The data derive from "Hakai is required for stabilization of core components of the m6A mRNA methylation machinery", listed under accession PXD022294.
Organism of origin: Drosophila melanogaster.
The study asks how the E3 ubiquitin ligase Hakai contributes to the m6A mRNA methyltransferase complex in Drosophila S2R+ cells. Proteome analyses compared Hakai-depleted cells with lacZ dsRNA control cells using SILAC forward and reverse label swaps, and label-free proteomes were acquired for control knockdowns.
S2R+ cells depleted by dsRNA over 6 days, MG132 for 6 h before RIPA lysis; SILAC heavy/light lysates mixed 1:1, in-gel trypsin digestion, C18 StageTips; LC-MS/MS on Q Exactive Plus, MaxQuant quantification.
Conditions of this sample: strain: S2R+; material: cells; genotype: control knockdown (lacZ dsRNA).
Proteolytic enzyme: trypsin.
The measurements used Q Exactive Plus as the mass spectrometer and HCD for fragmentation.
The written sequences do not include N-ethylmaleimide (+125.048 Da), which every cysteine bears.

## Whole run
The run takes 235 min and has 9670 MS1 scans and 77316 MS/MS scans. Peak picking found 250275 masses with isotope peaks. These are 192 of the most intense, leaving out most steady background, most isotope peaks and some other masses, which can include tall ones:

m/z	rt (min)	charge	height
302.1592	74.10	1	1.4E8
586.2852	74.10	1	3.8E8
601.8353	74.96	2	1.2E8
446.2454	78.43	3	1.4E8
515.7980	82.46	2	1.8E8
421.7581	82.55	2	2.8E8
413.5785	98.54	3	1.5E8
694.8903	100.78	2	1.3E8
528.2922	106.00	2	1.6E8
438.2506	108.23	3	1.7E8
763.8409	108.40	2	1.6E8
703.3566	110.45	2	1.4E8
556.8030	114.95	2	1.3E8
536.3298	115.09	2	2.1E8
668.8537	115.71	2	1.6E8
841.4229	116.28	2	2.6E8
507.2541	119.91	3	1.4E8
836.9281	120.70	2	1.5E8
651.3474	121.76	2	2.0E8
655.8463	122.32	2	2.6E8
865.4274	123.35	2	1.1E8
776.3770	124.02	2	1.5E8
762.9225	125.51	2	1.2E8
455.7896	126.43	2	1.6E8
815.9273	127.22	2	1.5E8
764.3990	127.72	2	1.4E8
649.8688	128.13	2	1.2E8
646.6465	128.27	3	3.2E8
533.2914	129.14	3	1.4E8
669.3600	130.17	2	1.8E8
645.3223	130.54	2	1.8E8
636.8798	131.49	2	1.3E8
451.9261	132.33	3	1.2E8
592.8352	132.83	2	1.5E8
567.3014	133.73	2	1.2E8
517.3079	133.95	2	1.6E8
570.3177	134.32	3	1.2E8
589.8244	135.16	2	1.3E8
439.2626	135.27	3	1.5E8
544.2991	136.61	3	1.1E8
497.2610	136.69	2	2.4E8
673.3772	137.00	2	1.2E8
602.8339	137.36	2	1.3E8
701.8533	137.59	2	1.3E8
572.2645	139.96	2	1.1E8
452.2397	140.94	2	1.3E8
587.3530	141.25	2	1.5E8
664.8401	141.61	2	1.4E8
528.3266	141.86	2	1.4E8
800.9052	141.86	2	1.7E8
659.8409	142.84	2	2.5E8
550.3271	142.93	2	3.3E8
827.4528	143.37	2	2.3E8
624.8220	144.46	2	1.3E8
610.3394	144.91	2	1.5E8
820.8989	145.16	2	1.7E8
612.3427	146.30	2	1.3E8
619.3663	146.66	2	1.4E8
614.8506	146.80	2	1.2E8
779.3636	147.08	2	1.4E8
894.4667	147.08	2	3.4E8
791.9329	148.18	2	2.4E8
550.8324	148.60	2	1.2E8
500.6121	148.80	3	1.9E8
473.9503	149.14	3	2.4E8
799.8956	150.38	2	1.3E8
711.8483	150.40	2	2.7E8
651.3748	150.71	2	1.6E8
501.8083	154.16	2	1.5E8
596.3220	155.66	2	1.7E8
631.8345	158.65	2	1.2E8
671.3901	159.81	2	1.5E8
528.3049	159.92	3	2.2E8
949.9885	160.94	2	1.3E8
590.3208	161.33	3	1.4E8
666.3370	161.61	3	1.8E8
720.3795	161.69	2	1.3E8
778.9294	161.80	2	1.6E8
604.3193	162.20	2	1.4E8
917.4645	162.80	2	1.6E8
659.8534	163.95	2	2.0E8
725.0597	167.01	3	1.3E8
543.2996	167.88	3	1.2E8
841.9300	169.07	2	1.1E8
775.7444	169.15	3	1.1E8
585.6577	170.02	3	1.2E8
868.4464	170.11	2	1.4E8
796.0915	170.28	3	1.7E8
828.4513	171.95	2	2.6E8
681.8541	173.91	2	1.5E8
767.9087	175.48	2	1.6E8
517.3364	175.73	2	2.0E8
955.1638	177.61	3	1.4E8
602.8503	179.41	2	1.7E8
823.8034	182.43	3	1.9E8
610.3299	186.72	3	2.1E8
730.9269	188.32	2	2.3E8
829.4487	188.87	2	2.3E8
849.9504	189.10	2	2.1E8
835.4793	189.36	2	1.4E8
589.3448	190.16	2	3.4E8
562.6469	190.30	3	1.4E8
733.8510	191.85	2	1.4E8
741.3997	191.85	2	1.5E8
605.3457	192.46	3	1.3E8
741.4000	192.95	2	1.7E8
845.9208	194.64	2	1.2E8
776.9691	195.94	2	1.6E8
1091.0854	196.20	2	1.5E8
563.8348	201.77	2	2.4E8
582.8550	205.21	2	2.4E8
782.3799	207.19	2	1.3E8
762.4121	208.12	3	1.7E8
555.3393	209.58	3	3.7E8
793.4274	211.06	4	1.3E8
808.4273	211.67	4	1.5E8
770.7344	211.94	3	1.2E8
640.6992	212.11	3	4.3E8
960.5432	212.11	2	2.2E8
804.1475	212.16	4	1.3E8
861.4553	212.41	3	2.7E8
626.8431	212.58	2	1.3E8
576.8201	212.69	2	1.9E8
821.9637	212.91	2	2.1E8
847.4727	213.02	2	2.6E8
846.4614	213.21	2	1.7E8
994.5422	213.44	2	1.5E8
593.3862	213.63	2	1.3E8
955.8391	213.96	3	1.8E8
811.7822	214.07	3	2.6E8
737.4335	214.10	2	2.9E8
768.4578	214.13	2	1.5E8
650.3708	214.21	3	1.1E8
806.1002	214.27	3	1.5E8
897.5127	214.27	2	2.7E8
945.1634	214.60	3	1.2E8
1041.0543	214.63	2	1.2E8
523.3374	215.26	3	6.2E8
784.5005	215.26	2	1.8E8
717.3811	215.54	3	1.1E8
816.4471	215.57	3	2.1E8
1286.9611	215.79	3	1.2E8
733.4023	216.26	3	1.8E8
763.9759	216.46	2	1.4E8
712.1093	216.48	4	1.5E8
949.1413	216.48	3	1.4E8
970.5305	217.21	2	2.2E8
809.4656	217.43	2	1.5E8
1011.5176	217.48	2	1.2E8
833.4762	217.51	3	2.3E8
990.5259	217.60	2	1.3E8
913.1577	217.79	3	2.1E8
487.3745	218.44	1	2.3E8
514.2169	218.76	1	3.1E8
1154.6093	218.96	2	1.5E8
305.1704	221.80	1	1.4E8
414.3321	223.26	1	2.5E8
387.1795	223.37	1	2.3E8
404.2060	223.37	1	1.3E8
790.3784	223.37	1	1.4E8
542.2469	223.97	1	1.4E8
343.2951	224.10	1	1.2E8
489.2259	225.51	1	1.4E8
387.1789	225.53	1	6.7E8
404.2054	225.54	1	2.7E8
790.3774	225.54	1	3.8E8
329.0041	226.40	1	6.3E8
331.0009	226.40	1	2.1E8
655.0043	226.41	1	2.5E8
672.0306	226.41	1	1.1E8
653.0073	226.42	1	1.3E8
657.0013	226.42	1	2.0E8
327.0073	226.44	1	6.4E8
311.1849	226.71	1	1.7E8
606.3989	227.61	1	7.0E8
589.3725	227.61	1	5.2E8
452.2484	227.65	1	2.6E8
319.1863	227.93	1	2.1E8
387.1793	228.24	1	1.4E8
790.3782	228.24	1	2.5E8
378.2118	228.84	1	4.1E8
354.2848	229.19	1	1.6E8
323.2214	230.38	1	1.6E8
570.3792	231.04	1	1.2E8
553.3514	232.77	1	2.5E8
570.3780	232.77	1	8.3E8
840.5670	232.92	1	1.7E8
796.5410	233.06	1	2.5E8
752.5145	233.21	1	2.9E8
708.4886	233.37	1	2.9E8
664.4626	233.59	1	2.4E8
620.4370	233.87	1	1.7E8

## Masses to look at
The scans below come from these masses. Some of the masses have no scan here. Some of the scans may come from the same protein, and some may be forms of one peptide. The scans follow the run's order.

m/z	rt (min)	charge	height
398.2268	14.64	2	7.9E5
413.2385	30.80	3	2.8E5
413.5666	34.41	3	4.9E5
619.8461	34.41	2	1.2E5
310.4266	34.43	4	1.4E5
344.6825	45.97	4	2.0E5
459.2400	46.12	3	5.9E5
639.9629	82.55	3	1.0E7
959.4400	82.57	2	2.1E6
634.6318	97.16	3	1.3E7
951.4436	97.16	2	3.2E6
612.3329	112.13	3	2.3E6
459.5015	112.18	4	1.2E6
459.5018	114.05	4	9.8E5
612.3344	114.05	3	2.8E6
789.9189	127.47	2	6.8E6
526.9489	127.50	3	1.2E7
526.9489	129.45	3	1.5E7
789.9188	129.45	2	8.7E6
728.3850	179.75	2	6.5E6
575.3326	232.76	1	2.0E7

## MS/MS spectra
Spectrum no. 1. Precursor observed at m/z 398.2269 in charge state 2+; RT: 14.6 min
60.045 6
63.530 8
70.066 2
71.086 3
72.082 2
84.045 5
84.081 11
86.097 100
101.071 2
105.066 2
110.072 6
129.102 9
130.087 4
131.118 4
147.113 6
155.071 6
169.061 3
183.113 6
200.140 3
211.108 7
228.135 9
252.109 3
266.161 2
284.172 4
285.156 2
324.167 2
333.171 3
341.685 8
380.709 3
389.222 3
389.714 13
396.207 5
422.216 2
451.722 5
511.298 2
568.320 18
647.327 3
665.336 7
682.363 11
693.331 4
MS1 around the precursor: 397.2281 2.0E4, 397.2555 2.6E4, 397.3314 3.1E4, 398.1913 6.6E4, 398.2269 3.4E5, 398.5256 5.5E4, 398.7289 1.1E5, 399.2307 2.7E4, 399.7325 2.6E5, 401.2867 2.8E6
Suggested sequence: LNGINHK
Confidence: 99%
From: Protein argonaute-2 (AGO2, Q9VUQ5)
Annotation:
y1 147.11
y2 284.17
y4 511.30
y5 568.32
y6 682.36
y6++ 341.69
b2 228.14
b3 285.16
y1-H2O 129.10
y1-NH3 130.09
y2-H2O 266.16
y6-NH3 665.34
y6-NH3++ 333.17
b2-NH3 211.11
a2 200.14
prec-H2O++ 389.22
prec-NH3++ 389.71
internal NH 252.11
internal GINH 422.22
K-NH3 immonium 84.08
L/I immonium 86.10
H immonium 110.07

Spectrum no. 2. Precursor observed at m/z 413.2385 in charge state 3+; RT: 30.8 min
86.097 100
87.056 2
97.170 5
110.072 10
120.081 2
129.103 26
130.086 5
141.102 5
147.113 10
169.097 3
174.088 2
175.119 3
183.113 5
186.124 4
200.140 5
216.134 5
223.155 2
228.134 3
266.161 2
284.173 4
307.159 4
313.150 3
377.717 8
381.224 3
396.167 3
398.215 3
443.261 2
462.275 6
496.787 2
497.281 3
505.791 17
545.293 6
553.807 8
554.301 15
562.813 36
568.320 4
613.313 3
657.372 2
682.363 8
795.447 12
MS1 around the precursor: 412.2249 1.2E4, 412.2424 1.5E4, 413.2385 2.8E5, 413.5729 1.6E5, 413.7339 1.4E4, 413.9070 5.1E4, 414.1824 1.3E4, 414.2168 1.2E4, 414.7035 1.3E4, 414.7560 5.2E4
Against scan 1, this peptide measures about 442.25 Da heavier. The peaks in common include scan 1's b2, y1, y2, y5 and y6. Moved by the same mass, divided by the ion's charge: scan 1's y6++ to 562.81 (y10++ here).
Suggested sequence: INSKLNGINHK
Confidence: 99%
From: Protein argonaute-2 (AGO2, Q9VUQ5)
Annotation:
y1 147.11
y2 284.17
y3 398.22
y5 568.32
y6 682.36
y7 795.45
y8++ 462.28
y9++ 505.79
y10++ 562.81
b2 228.13
b4 443.26
y1-H2O 129.10
y1-NH3 130.09
y2-H2O 266.16
y9-H2O++ 496.79
y9-NH3++ 497.28
y10-H2O++ 553.81
y10-NH3++ 554.30
a2 200.14
internal SK 216.13
L/I immonium 86.10
N immonium 87.06
H immonium 110.07

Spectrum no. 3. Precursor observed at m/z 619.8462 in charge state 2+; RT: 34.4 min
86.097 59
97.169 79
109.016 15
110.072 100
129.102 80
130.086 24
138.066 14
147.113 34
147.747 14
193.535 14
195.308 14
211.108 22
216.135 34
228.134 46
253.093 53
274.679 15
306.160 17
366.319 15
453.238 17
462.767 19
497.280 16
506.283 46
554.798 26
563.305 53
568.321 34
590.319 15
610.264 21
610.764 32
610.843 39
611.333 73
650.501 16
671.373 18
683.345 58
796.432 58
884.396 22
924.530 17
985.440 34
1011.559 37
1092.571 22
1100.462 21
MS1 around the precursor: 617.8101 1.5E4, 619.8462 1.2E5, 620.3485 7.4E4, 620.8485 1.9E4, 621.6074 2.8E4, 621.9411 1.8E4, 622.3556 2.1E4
Relative to scan 2, this peptide measures about 0.98 Da heavier. The peaks in common include scan 2's b2, y1 and y5. Shifted by that mass, divided by the ion's charge: that scan's y6 to 683.35, y7 to 796.43, y8++ to 462.77, y9++ to 506.28, y10++ to 563.31.
Suggested sequence: INSKLN[+0.9840]GINHK
Confidence: 99%
From: Protein argonaute-2 (AGO2, Q9VUQ5)
Annotation:
y1 147.11
y5 568.32
y6 683.35
y7 796.43
y8 924.53
y8++ 462.77
y9 1011.56
y9++ 506.28
y10++ 563.31
b2 228.13
b6 671.37
b10 1092.57
y1-H2O 129.10
y1-NH3 130.09
y9-H2O++ 497.28
b2-NH3 211.11
prec-H2O++ 610.84
prec-NH3++ 611.33
internal SK 216.14
L/I immonium 86.10
H immonium 110.07

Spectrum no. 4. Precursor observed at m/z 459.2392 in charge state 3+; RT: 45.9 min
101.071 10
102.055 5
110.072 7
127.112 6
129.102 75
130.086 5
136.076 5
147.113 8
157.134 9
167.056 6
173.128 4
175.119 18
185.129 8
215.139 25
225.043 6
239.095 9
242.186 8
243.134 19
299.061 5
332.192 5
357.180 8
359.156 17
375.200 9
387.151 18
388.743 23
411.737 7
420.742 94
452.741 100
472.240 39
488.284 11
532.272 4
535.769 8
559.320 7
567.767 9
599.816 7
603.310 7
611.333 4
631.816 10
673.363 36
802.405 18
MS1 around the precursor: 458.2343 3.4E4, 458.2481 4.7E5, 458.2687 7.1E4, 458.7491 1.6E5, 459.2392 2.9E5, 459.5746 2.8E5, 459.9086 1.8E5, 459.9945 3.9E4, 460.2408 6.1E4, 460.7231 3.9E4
Suggested sequence: IKDDPRLPM[+15.9949]M[+15.9949]K
Confidence: 90%
From: Protein argonaute-2 (AGO2, Q9VUQ5)
Annotation:
y1 147.11
y7++ 452.74
y9++ 567.77
y10++ 631.82
b2 242.19
b4 472.24
y1-H2O 129.10
y1-NH3 130.09
y7-CH4SO++ 420.74
y9-CH4SO++ 535.77
y10-CH4SO++ 599.82
internal KDD 359.16
internal PRLPM[+15.9949] 611.33
Probably co-isolated: IENAIAER (2+, m/z 458.25): y1 175.12, b2 243.13, b3 357.18, y3 375.20, y4 488.28, y5 559.32, y6 673.36, y7 802.41

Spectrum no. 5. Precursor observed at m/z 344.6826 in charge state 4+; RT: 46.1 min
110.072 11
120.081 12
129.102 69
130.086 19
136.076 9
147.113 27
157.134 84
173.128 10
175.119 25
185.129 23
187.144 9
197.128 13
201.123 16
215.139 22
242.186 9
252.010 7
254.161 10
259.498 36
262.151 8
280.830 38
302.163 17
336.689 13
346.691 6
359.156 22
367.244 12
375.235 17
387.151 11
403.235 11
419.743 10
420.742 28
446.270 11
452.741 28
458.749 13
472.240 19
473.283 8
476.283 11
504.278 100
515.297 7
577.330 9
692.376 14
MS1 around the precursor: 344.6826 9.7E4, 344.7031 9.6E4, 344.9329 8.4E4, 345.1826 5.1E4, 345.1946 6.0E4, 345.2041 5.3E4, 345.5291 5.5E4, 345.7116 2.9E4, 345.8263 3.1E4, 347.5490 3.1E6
The same neutral mass as scan 4, at another charge and at about the same time. Shared peaks include that scan's b2, b4, y1 and y7++.
Suggested sequence: IKDDPRLPM[+15.9949]M[+15.9949]K
Confidence: 90%
From: Protein argonaute-2 (AGO2, Q9VUQ5)
Annotation:
y1 147.11
y7++ 452.74
y7+++ 302.16
b2 242.19
b4 472.24
b7++ 419.74
y1-H2O 129.10
y1-NH3 130.09
y7-CH4SO++ 420.74

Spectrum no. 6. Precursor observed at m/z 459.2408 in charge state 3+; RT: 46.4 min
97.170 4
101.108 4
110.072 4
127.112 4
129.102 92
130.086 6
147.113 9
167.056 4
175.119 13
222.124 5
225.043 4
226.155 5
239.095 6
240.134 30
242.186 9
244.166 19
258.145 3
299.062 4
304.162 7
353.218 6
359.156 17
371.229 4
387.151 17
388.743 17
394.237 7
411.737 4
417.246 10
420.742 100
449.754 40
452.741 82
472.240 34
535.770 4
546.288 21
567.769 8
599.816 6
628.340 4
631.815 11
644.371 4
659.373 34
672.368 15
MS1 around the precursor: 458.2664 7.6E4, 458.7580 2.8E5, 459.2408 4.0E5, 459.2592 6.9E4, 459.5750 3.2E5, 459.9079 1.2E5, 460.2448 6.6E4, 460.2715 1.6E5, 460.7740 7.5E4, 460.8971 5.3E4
Same neutral mass as scan 5, in a different charge state and at about the same time. The peaks in common include scan 5's b2, b4, y1 and y7++.
Suggested sequence: IKDDPRLPM[+15.9949]M[+15.9949]K
Confidence: 90%
From: Protein argonaute-2 (AGO2, Q9VUQ5)
Annotation:
y1 147.11
y7++ 452.74
y9++ 567.77
y10++ 631.82
b2 242.19
b4 472.24
y1-H2O 129.10
y1-NH3 130.09
y7-CH4SO++ 420.74
y9-CH4SO++ 535.77
y10-CH4SO++ 599.82
internal KDD 359.16
K immonium 101.11

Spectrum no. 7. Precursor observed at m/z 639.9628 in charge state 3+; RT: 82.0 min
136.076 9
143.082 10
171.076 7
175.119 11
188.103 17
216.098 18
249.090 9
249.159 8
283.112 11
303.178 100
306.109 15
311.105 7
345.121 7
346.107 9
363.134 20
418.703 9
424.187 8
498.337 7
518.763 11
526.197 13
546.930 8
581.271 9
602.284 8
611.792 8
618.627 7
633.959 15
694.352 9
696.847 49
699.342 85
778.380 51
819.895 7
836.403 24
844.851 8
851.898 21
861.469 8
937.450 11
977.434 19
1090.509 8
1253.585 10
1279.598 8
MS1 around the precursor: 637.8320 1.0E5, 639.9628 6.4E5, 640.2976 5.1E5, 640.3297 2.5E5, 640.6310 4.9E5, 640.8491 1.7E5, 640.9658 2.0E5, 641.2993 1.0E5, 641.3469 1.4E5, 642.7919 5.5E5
Suggested sequence: NTM[+15.9949]YIGADVTHPSPDQR
Confidence: 99%
From: Protein argonaute-2 (AGO2, Q9VUQ5)
Annotation:
y1 175.12
y2 303.18
y5 602.28
y6 699.34
y7 836.40
y7++ 418.70
y8 937.45
y9++ 518.76
y11++ 611.79
y12 1279.60
y13++ 696.85
y14++ 778.38
y15++ 851.90
b2 216.10
b3 363.13
b4 526.20
y15-CH4SO++ 819.90
b3-H2O 345.12
b3-NH3 346.11
a2 188.10
prec-CH4SO+++ 618.63
prec-H2O+++ 633.96
internal TM[+15.9949] 249.09
internal M[+15.9949]Y-CO 283.11
internal M[+15.9949]Y 311.11
internal M[+15.9949]YI 424.19
Y immonium 136.08

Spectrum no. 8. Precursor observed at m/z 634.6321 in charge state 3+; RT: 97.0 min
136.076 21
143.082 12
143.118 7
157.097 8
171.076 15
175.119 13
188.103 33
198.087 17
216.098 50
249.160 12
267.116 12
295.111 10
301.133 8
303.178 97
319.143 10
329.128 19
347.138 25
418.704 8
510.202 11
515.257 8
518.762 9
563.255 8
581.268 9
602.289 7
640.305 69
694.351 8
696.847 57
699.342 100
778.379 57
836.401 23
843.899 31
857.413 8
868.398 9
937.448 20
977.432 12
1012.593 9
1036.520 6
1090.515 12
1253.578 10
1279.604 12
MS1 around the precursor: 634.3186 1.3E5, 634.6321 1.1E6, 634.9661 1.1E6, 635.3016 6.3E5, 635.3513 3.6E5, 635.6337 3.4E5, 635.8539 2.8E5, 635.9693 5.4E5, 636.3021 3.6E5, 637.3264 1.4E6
Relative to scan 7, the neutral mass is about 15.99 Da lighter. The peaks in common include that scan's y6, y7, y7++, y8, y9++, y12, y13++ and y14++. Shifted by that mass, divided by the ion's charge: scan 7's b3 to 347.14, b4 to 510.20, y15++ to 843.90.
Suggested sequence: NTMYIGADVTHPSPDQR
Confidence: 99%
From: Protein argonaute-2 (AGO2, Q9VUQ5)
Annotation:
y1 175.12
y2 303.18
y4 515.26
y5 602.29
y6 699.34
y7 836.40
y7++ 418.70
y8 937.45
y9 1036.52
y9++ 518.76
y12 1279.60
y12++ 640.31
y13++ 696.85
y14++ 778.38
y15++ 843.90
b2 216.10
b3 347.14
b4 510.20
b2-H2O 198.09
b3-H2O 329.13
a2 188.10
a3 319.14
internal MY-CO 267.12
internal MY 295.11
Y immonium 136.08

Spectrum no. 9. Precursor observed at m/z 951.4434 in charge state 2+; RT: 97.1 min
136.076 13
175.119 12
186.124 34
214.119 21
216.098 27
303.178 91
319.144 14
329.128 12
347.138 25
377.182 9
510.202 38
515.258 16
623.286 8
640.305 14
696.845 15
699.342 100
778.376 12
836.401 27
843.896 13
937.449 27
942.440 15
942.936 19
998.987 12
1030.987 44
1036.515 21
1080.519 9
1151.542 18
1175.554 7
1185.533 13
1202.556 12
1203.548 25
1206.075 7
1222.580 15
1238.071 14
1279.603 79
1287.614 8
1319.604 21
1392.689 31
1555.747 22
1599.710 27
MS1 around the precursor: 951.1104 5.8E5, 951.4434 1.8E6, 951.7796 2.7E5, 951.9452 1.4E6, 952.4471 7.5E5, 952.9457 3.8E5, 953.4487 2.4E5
The same neutral mass as scan 8, in a different charge state and at about the same time. The peaks in common include that scan's y7, y8, y9, y12, y12++, y13++, y14++ and y15++.
Suggested sequence: NTMYIGADVTHPSPDQR
Confidence: 99%
From: Protein argonaute-2 (AGO2, Q9VUQ5)
Annotation:
y1 175.12
y2 303.18
y4 515.26
y6 699.34
y7 836.40
y8 937.45
y9 1036.52
y10 1151.54
y11 1222.58
y12 1279.60
y12++ 640.31
y13 1392.69
y13++ 696.85
y14 1555.75
y14++ 778.38
y15++ 843.90
b2 216.10
b3 347.14
b4 510.20
b5 623.29
b11 1203.55
b15 1599.71
b3-H2O 329.13
b11-H2O 1185.53
a3 319.14
a11 1175.55
prec-H2O++ 942.44
prec-NH3++ 942.94
Y immonium 136.08

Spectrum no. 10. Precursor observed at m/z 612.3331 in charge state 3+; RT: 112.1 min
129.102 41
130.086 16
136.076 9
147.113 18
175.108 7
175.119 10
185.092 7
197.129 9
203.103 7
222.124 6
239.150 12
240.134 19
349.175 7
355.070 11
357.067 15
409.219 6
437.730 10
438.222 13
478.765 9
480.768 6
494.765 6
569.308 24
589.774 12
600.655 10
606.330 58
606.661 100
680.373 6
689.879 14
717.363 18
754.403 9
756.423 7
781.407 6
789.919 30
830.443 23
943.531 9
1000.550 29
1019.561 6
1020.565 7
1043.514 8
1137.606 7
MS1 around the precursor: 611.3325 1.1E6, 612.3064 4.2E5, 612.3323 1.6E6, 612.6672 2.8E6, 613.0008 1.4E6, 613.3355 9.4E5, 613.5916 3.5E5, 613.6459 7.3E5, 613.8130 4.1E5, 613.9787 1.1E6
Suggested sequence: QKAELQHGILTQCIK
Confidence: 99%
From: Protein argonaute-2 (AGO2, Q9VUQ5)
Annotation:
y1 147.11
y5 717.36
y6 830.44
y7 943.53
y8 1000.55
y9 1137.61
y9++ 569.31
y11++ 689.88
y12++ 754.40
y13++ 789.92
y1-H2O 129.10
y1-NH3 130.09
y13-NH3++ 781.41
b2-H2O 239.15
b2-NH3 240.13
b6-H2O 680.37
b7-H2O++ 409.22
b8-H2O++ 437.73
b8-NH3++ 438.22
b9-NH3++ 494.77
prec-H2O+++ 606.33
prec-NH3+++ 606.66

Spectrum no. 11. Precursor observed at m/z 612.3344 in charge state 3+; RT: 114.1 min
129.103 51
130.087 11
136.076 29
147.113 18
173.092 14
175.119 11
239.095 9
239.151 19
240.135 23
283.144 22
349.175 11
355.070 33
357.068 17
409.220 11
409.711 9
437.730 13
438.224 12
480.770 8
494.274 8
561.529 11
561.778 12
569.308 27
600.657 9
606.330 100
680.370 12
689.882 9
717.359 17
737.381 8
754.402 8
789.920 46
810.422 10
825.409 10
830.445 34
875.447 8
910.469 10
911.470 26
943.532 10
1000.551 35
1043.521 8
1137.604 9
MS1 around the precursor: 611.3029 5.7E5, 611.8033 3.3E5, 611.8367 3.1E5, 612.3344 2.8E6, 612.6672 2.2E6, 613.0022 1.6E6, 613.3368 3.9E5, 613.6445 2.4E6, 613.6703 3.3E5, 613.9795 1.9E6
Same precursor as scan 10, but 2 min later. The peaks in common include scan 10's y6, y7, y8, y9, y9++, y11++, y12++ and y13++.
Suggested sequence: QKAELQHGILTQCIK
Confidence: 99%
From: Protein argonaute-2 (AGO2, Q9VUQ5)
Annotation:
y1 147.11
y5 717.36
y6 830.45
y7 943.53
y8 1000.55
y9 1137.60
y9++ 569.31
y11++ 689.88
y12++ 754.40
y13++ 789.92
y1-H2O 129.10
y1-NH3 130.09
b2-H2O 239.15
b2-NH3 240.14
b6-H2O 680.37
b7-H2O++ 409.22
b7-NH3++ 409.71
b8-H2O++ 437.73
b8-NH3++ 438.22
b9-H2O++ 494.27
prec-H2O+++ 606.33

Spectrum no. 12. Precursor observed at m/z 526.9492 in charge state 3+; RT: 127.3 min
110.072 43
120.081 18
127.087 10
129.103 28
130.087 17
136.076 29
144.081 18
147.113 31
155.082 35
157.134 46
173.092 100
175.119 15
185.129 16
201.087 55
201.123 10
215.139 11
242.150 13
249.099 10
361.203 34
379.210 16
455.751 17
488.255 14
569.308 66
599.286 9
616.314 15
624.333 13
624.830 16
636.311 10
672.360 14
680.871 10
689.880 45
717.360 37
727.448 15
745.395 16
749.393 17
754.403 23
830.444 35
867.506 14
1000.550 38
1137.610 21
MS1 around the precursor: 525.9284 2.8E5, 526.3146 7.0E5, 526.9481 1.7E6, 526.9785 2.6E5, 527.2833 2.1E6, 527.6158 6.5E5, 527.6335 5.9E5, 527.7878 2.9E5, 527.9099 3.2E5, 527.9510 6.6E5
Against scan 10, the neutral mass is about 256.15 Da lighter. Shared peaks include that scan's y1, y5, y6, y8, y9, y9++, y11++ and y12++.
Suggested sequence: AELQHGILTQCIK
Confidence: 99%
From: Protein argonaute-2 (AGO2, Q9VUQ5)
Annotation:
y1 147.11
y3 488.26
y4 616.31
y5 717.36
y6 830.44
y8 1000.55
y9 1137.61
y9++ 569.31
y11++ 689.88
y12++ 754.40
b2 201.09
b6 636.31
b7 749.39
y1-H2O 129.10
y1-NH3 130.09
y4-NH3 599.29
y10-H2O++ 624.33
y10-NH3++ 624.83
y11-H2O++ 680.87
y12-H2O++ 745.40
a2 173.09
internal LT 215.14
internal LQ 242.15
internal LQH 379.21
H immonium 110.07

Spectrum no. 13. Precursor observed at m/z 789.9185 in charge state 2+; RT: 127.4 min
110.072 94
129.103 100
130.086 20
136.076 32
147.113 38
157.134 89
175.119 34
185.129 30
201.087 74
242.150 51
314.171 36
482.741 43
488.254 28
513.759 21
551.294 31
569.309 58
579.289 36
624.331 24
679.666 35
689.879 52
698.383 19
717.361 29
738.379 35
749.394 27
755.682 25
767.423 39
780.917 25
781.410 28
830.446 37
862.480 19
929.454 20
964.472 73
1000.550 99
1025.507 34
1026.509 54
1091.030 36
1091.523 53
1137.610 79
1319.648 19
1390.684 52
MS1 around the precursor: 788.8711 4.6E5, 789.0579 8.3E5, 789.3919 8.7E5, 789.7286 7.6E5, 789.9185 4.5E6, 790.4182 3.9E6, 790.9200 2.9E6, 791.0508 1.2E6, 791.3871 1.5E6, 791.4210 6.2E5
The same neutral mass as scan 12, at another charge and at about the same time. Shared peaks include that scan's y1, y3, y5, y6, y8, y9, y9++ and y11++.
Suggested sequence: AELQHGILTQCIK
Confidence: 99%
From: Protein argonaute-2 (AGO2, Q9VUQ5)
Annotation:
y1 147.11
y3 488.25
y5 717.36
y6 830.45
y8 1000.55
y9 1137.61
y9++ 569.31
y11++ 689.88
b2 201.09
b3 314.17
b5 579.29
b7 749.39
b8 862.48
b11 1319.65
y1-H2O 129.10
y1-NH3 130.09
y10-H2O++ 624.33
a5 551.29
prec-H2O++ 780.92
prec-NH3++ 781.41
internal LQ 242.15
H immonium 110.07

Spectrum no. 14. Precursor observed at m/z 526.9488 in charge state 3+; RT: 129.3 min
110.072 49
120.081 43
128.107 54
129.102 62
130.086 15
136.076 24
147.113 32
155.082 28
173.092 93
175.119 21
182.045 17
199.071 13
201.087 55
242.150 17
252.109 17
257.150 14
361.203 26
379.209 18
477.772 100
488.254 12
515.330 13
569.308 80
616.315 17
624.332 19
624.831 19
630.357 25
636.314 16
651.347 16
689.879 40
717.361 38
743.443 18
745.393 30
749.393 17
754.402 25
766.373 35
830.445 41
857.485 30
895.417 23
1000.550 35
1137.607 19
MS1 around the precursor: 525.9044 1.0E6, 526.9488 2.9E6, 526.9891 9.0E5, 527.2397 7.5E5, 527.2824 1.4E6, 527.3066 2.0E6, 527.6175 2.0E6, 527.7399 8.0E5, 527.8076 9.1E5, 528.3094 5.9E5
The same precursor as scan 12, but 2 min later. The peaks in common include that scan's y4, y5, y6, y8, y9, y9++, y11++ and y12++.
Suggested sequence: AELQHGILTQCIK
Confidence: 99%
From: Protein argonaute-2 (AGO2, Q9VUQ5)
Annotation:
y1 147.11
y3 488.25
y4 616.32
y5 717.36
y6 830.45
y8 1000.55
y9 1137.61
y9++ 569.31
y11++ 689.88
y12++ 754.40
b2 201.09
b6 636.31
b7 749.39
y1-H2O 129.10
y1-NH3 130.09
y10-H2O++ 624.33
y10-NH3++ 624.83
y12-H2O++ 745.39
a2 173.09
internal LQ 242.15
internal LQH 379.21
H immonium 110.07
Probably co-isolated: VPNIDINLR (2+, m/z 527.31): y1 175.12, y4 515.33, y5 630.36, y6 743.44, y7 857.49

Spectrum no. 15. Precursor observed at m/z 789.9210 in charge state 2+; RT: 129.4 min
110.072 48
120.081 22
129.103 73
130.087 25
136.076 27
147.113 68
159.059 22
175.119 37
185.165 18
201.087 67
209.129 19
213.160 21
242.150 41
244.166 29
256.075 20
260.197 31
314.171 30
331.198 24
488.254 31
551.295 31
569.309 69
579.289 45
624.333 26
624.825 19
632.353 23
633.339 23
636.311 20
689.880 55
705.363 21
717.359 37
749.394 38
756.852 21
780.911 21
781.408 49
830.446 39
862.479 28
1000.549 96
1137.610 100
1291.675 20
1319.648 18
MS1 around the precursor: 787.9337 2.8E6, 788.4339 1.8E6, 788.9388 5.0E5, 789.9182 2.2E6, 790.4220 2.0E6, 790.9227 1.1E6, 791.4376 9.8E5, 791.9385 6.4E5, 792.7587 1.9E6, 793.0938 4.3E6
Same neutral mass as scan 12, at another charge, but 2 min later. Shared peaks include scan 12's y1, y3, y5, y6, y8, y9, y9++ and y11++.
Suggested sequence: AELQHGILTQCIK
Confidence: 99%
From: Protein argonaute-2 (AGO2, Q9VUQ5)
Annotation:
y1 147.11
y2 260.20
y3 488.25
y5 717.36
y6 830.45
y8 1000.55
y9 1137.61
y9++ 569.31
y10++ 633.34
y11++ 689.88
b2 201.09
b3 314.17
b5 579.29
b6 636.31
b7 749.39
b8 862.48
b11 1319.65
y1-H2O 129.10
y1-NH3 130.09
y10-H2O++ 624.33
y10-NH3++ 624.83
a5 551.30
prec-H2O++ 780.91
prec-NH3++ 781.41
internal LQ 242.15
H immonium 110.07

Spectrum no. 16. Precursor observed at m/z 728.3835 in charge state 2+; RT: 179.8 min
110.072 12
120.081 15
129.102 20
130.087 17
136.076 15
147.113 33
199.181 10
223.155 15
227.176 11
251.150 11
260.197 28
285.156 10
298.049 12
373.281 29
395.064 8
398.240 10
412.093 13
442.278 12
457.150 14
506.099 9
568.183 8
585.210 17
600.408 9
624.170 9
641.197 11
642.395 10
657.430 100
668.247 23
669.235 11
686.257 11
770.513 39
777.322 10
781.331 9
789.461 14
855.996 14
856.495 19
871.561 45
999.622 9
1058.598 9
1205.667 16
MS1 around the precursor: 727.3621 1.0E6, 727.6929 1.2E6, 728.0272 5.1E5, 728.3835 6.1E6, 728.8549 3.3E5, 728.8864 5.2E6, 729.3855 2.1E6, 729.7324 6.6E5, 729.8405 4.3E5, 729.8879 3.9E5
Suggested sequence: CNNQTIGNILLK
Confidence: 99%
From: Protein argonaute-2 (AGO2, Q9VUQ5)
Annotation:
y1 147.11
y2 260.20
y3 373.28
y5 600.41
y6 657.43
y7 770.51
y8 871.56
y9 999.62
b3 457.15
b4 585.21
b5 686.26
y1-H2O 129.10
y1-NH3 130.09
b4-NH3 568.18
b5-H2O 668.25
b5-NH3 669.24
b6-H2O 781.33
internal IL-CO 199.18
internal IL 227.18
internal IGN 285.16
internal IGNI 398.24
Probably co-isolated: YSEM[+15.9949]HIPGSPFQFTVGPLR (3+, m/z 727.03): y4 442.28, y6 642.40, b6 777.32, y7 789.46

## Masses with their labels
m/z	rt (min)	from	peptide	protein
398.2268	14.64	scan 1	LNGINHK	AGO2
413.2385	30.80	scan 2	INSKLNGINHK	AGO2
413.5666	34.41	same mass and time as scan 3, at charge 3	INSKLN[+0.9840]GINHK	AGO2
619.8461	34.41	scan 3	INSKLN[+0.9840]GINHK	AGO2
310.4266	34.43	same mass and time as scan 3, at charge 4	INSKLN[+0.9840]GINHK	AGO2
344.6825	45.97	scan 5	IKDDPRLPM[+15.9949]M[+15.9949]K	AGO2
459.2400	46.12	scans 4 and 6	IKDDPRLPM[+15.9949]M[+15.9949]K	AGO2
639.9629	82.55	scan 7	NTM[+15.9949]YIGADVTHPSPDQR	AGO2
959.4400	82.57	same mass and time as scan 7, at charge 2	NTM[+15.9949]YIGADVTHPSPDQR	AGO2
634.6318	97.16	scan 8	NTMYIGADVTHPSPDQR	AGO2
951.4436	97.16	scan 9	NTMYIGADVTHPSPDQR	AGO2
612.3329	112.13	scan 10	QKAELQHGILTQCIK	AGO2
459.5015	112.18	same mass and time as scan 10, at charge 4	QKAELQHGILTQCIK	AGO2
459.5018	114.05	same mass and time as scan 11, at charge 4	QKAELQHGILTQCIK	AGO2
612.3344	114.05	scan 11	QKAELQHGILTQCIK	AGO2
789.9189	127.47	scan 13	AELQHGILTQCIK	AGO2
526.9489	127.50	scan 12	AELQHGILTQCIK	AGO2
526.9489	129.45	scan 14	AELQHGILTQCIK	AGO2
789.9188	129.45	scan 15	AELQHGILTQCIK	AGO2
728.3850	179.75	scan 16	CNNQTIGNILLK	AGO2
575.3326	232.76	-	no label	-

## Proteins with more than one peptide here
- Scans 1, 2, 3, 4, 5, 6, 7, 8, 9, 10, 11, 12, 13, 14, 15 and 16: 7 peptides of Protein argonaute-2 (AGO2, Q9VUQ5). These scans cover residues 902-916 and 924-974 of its 1214 residues.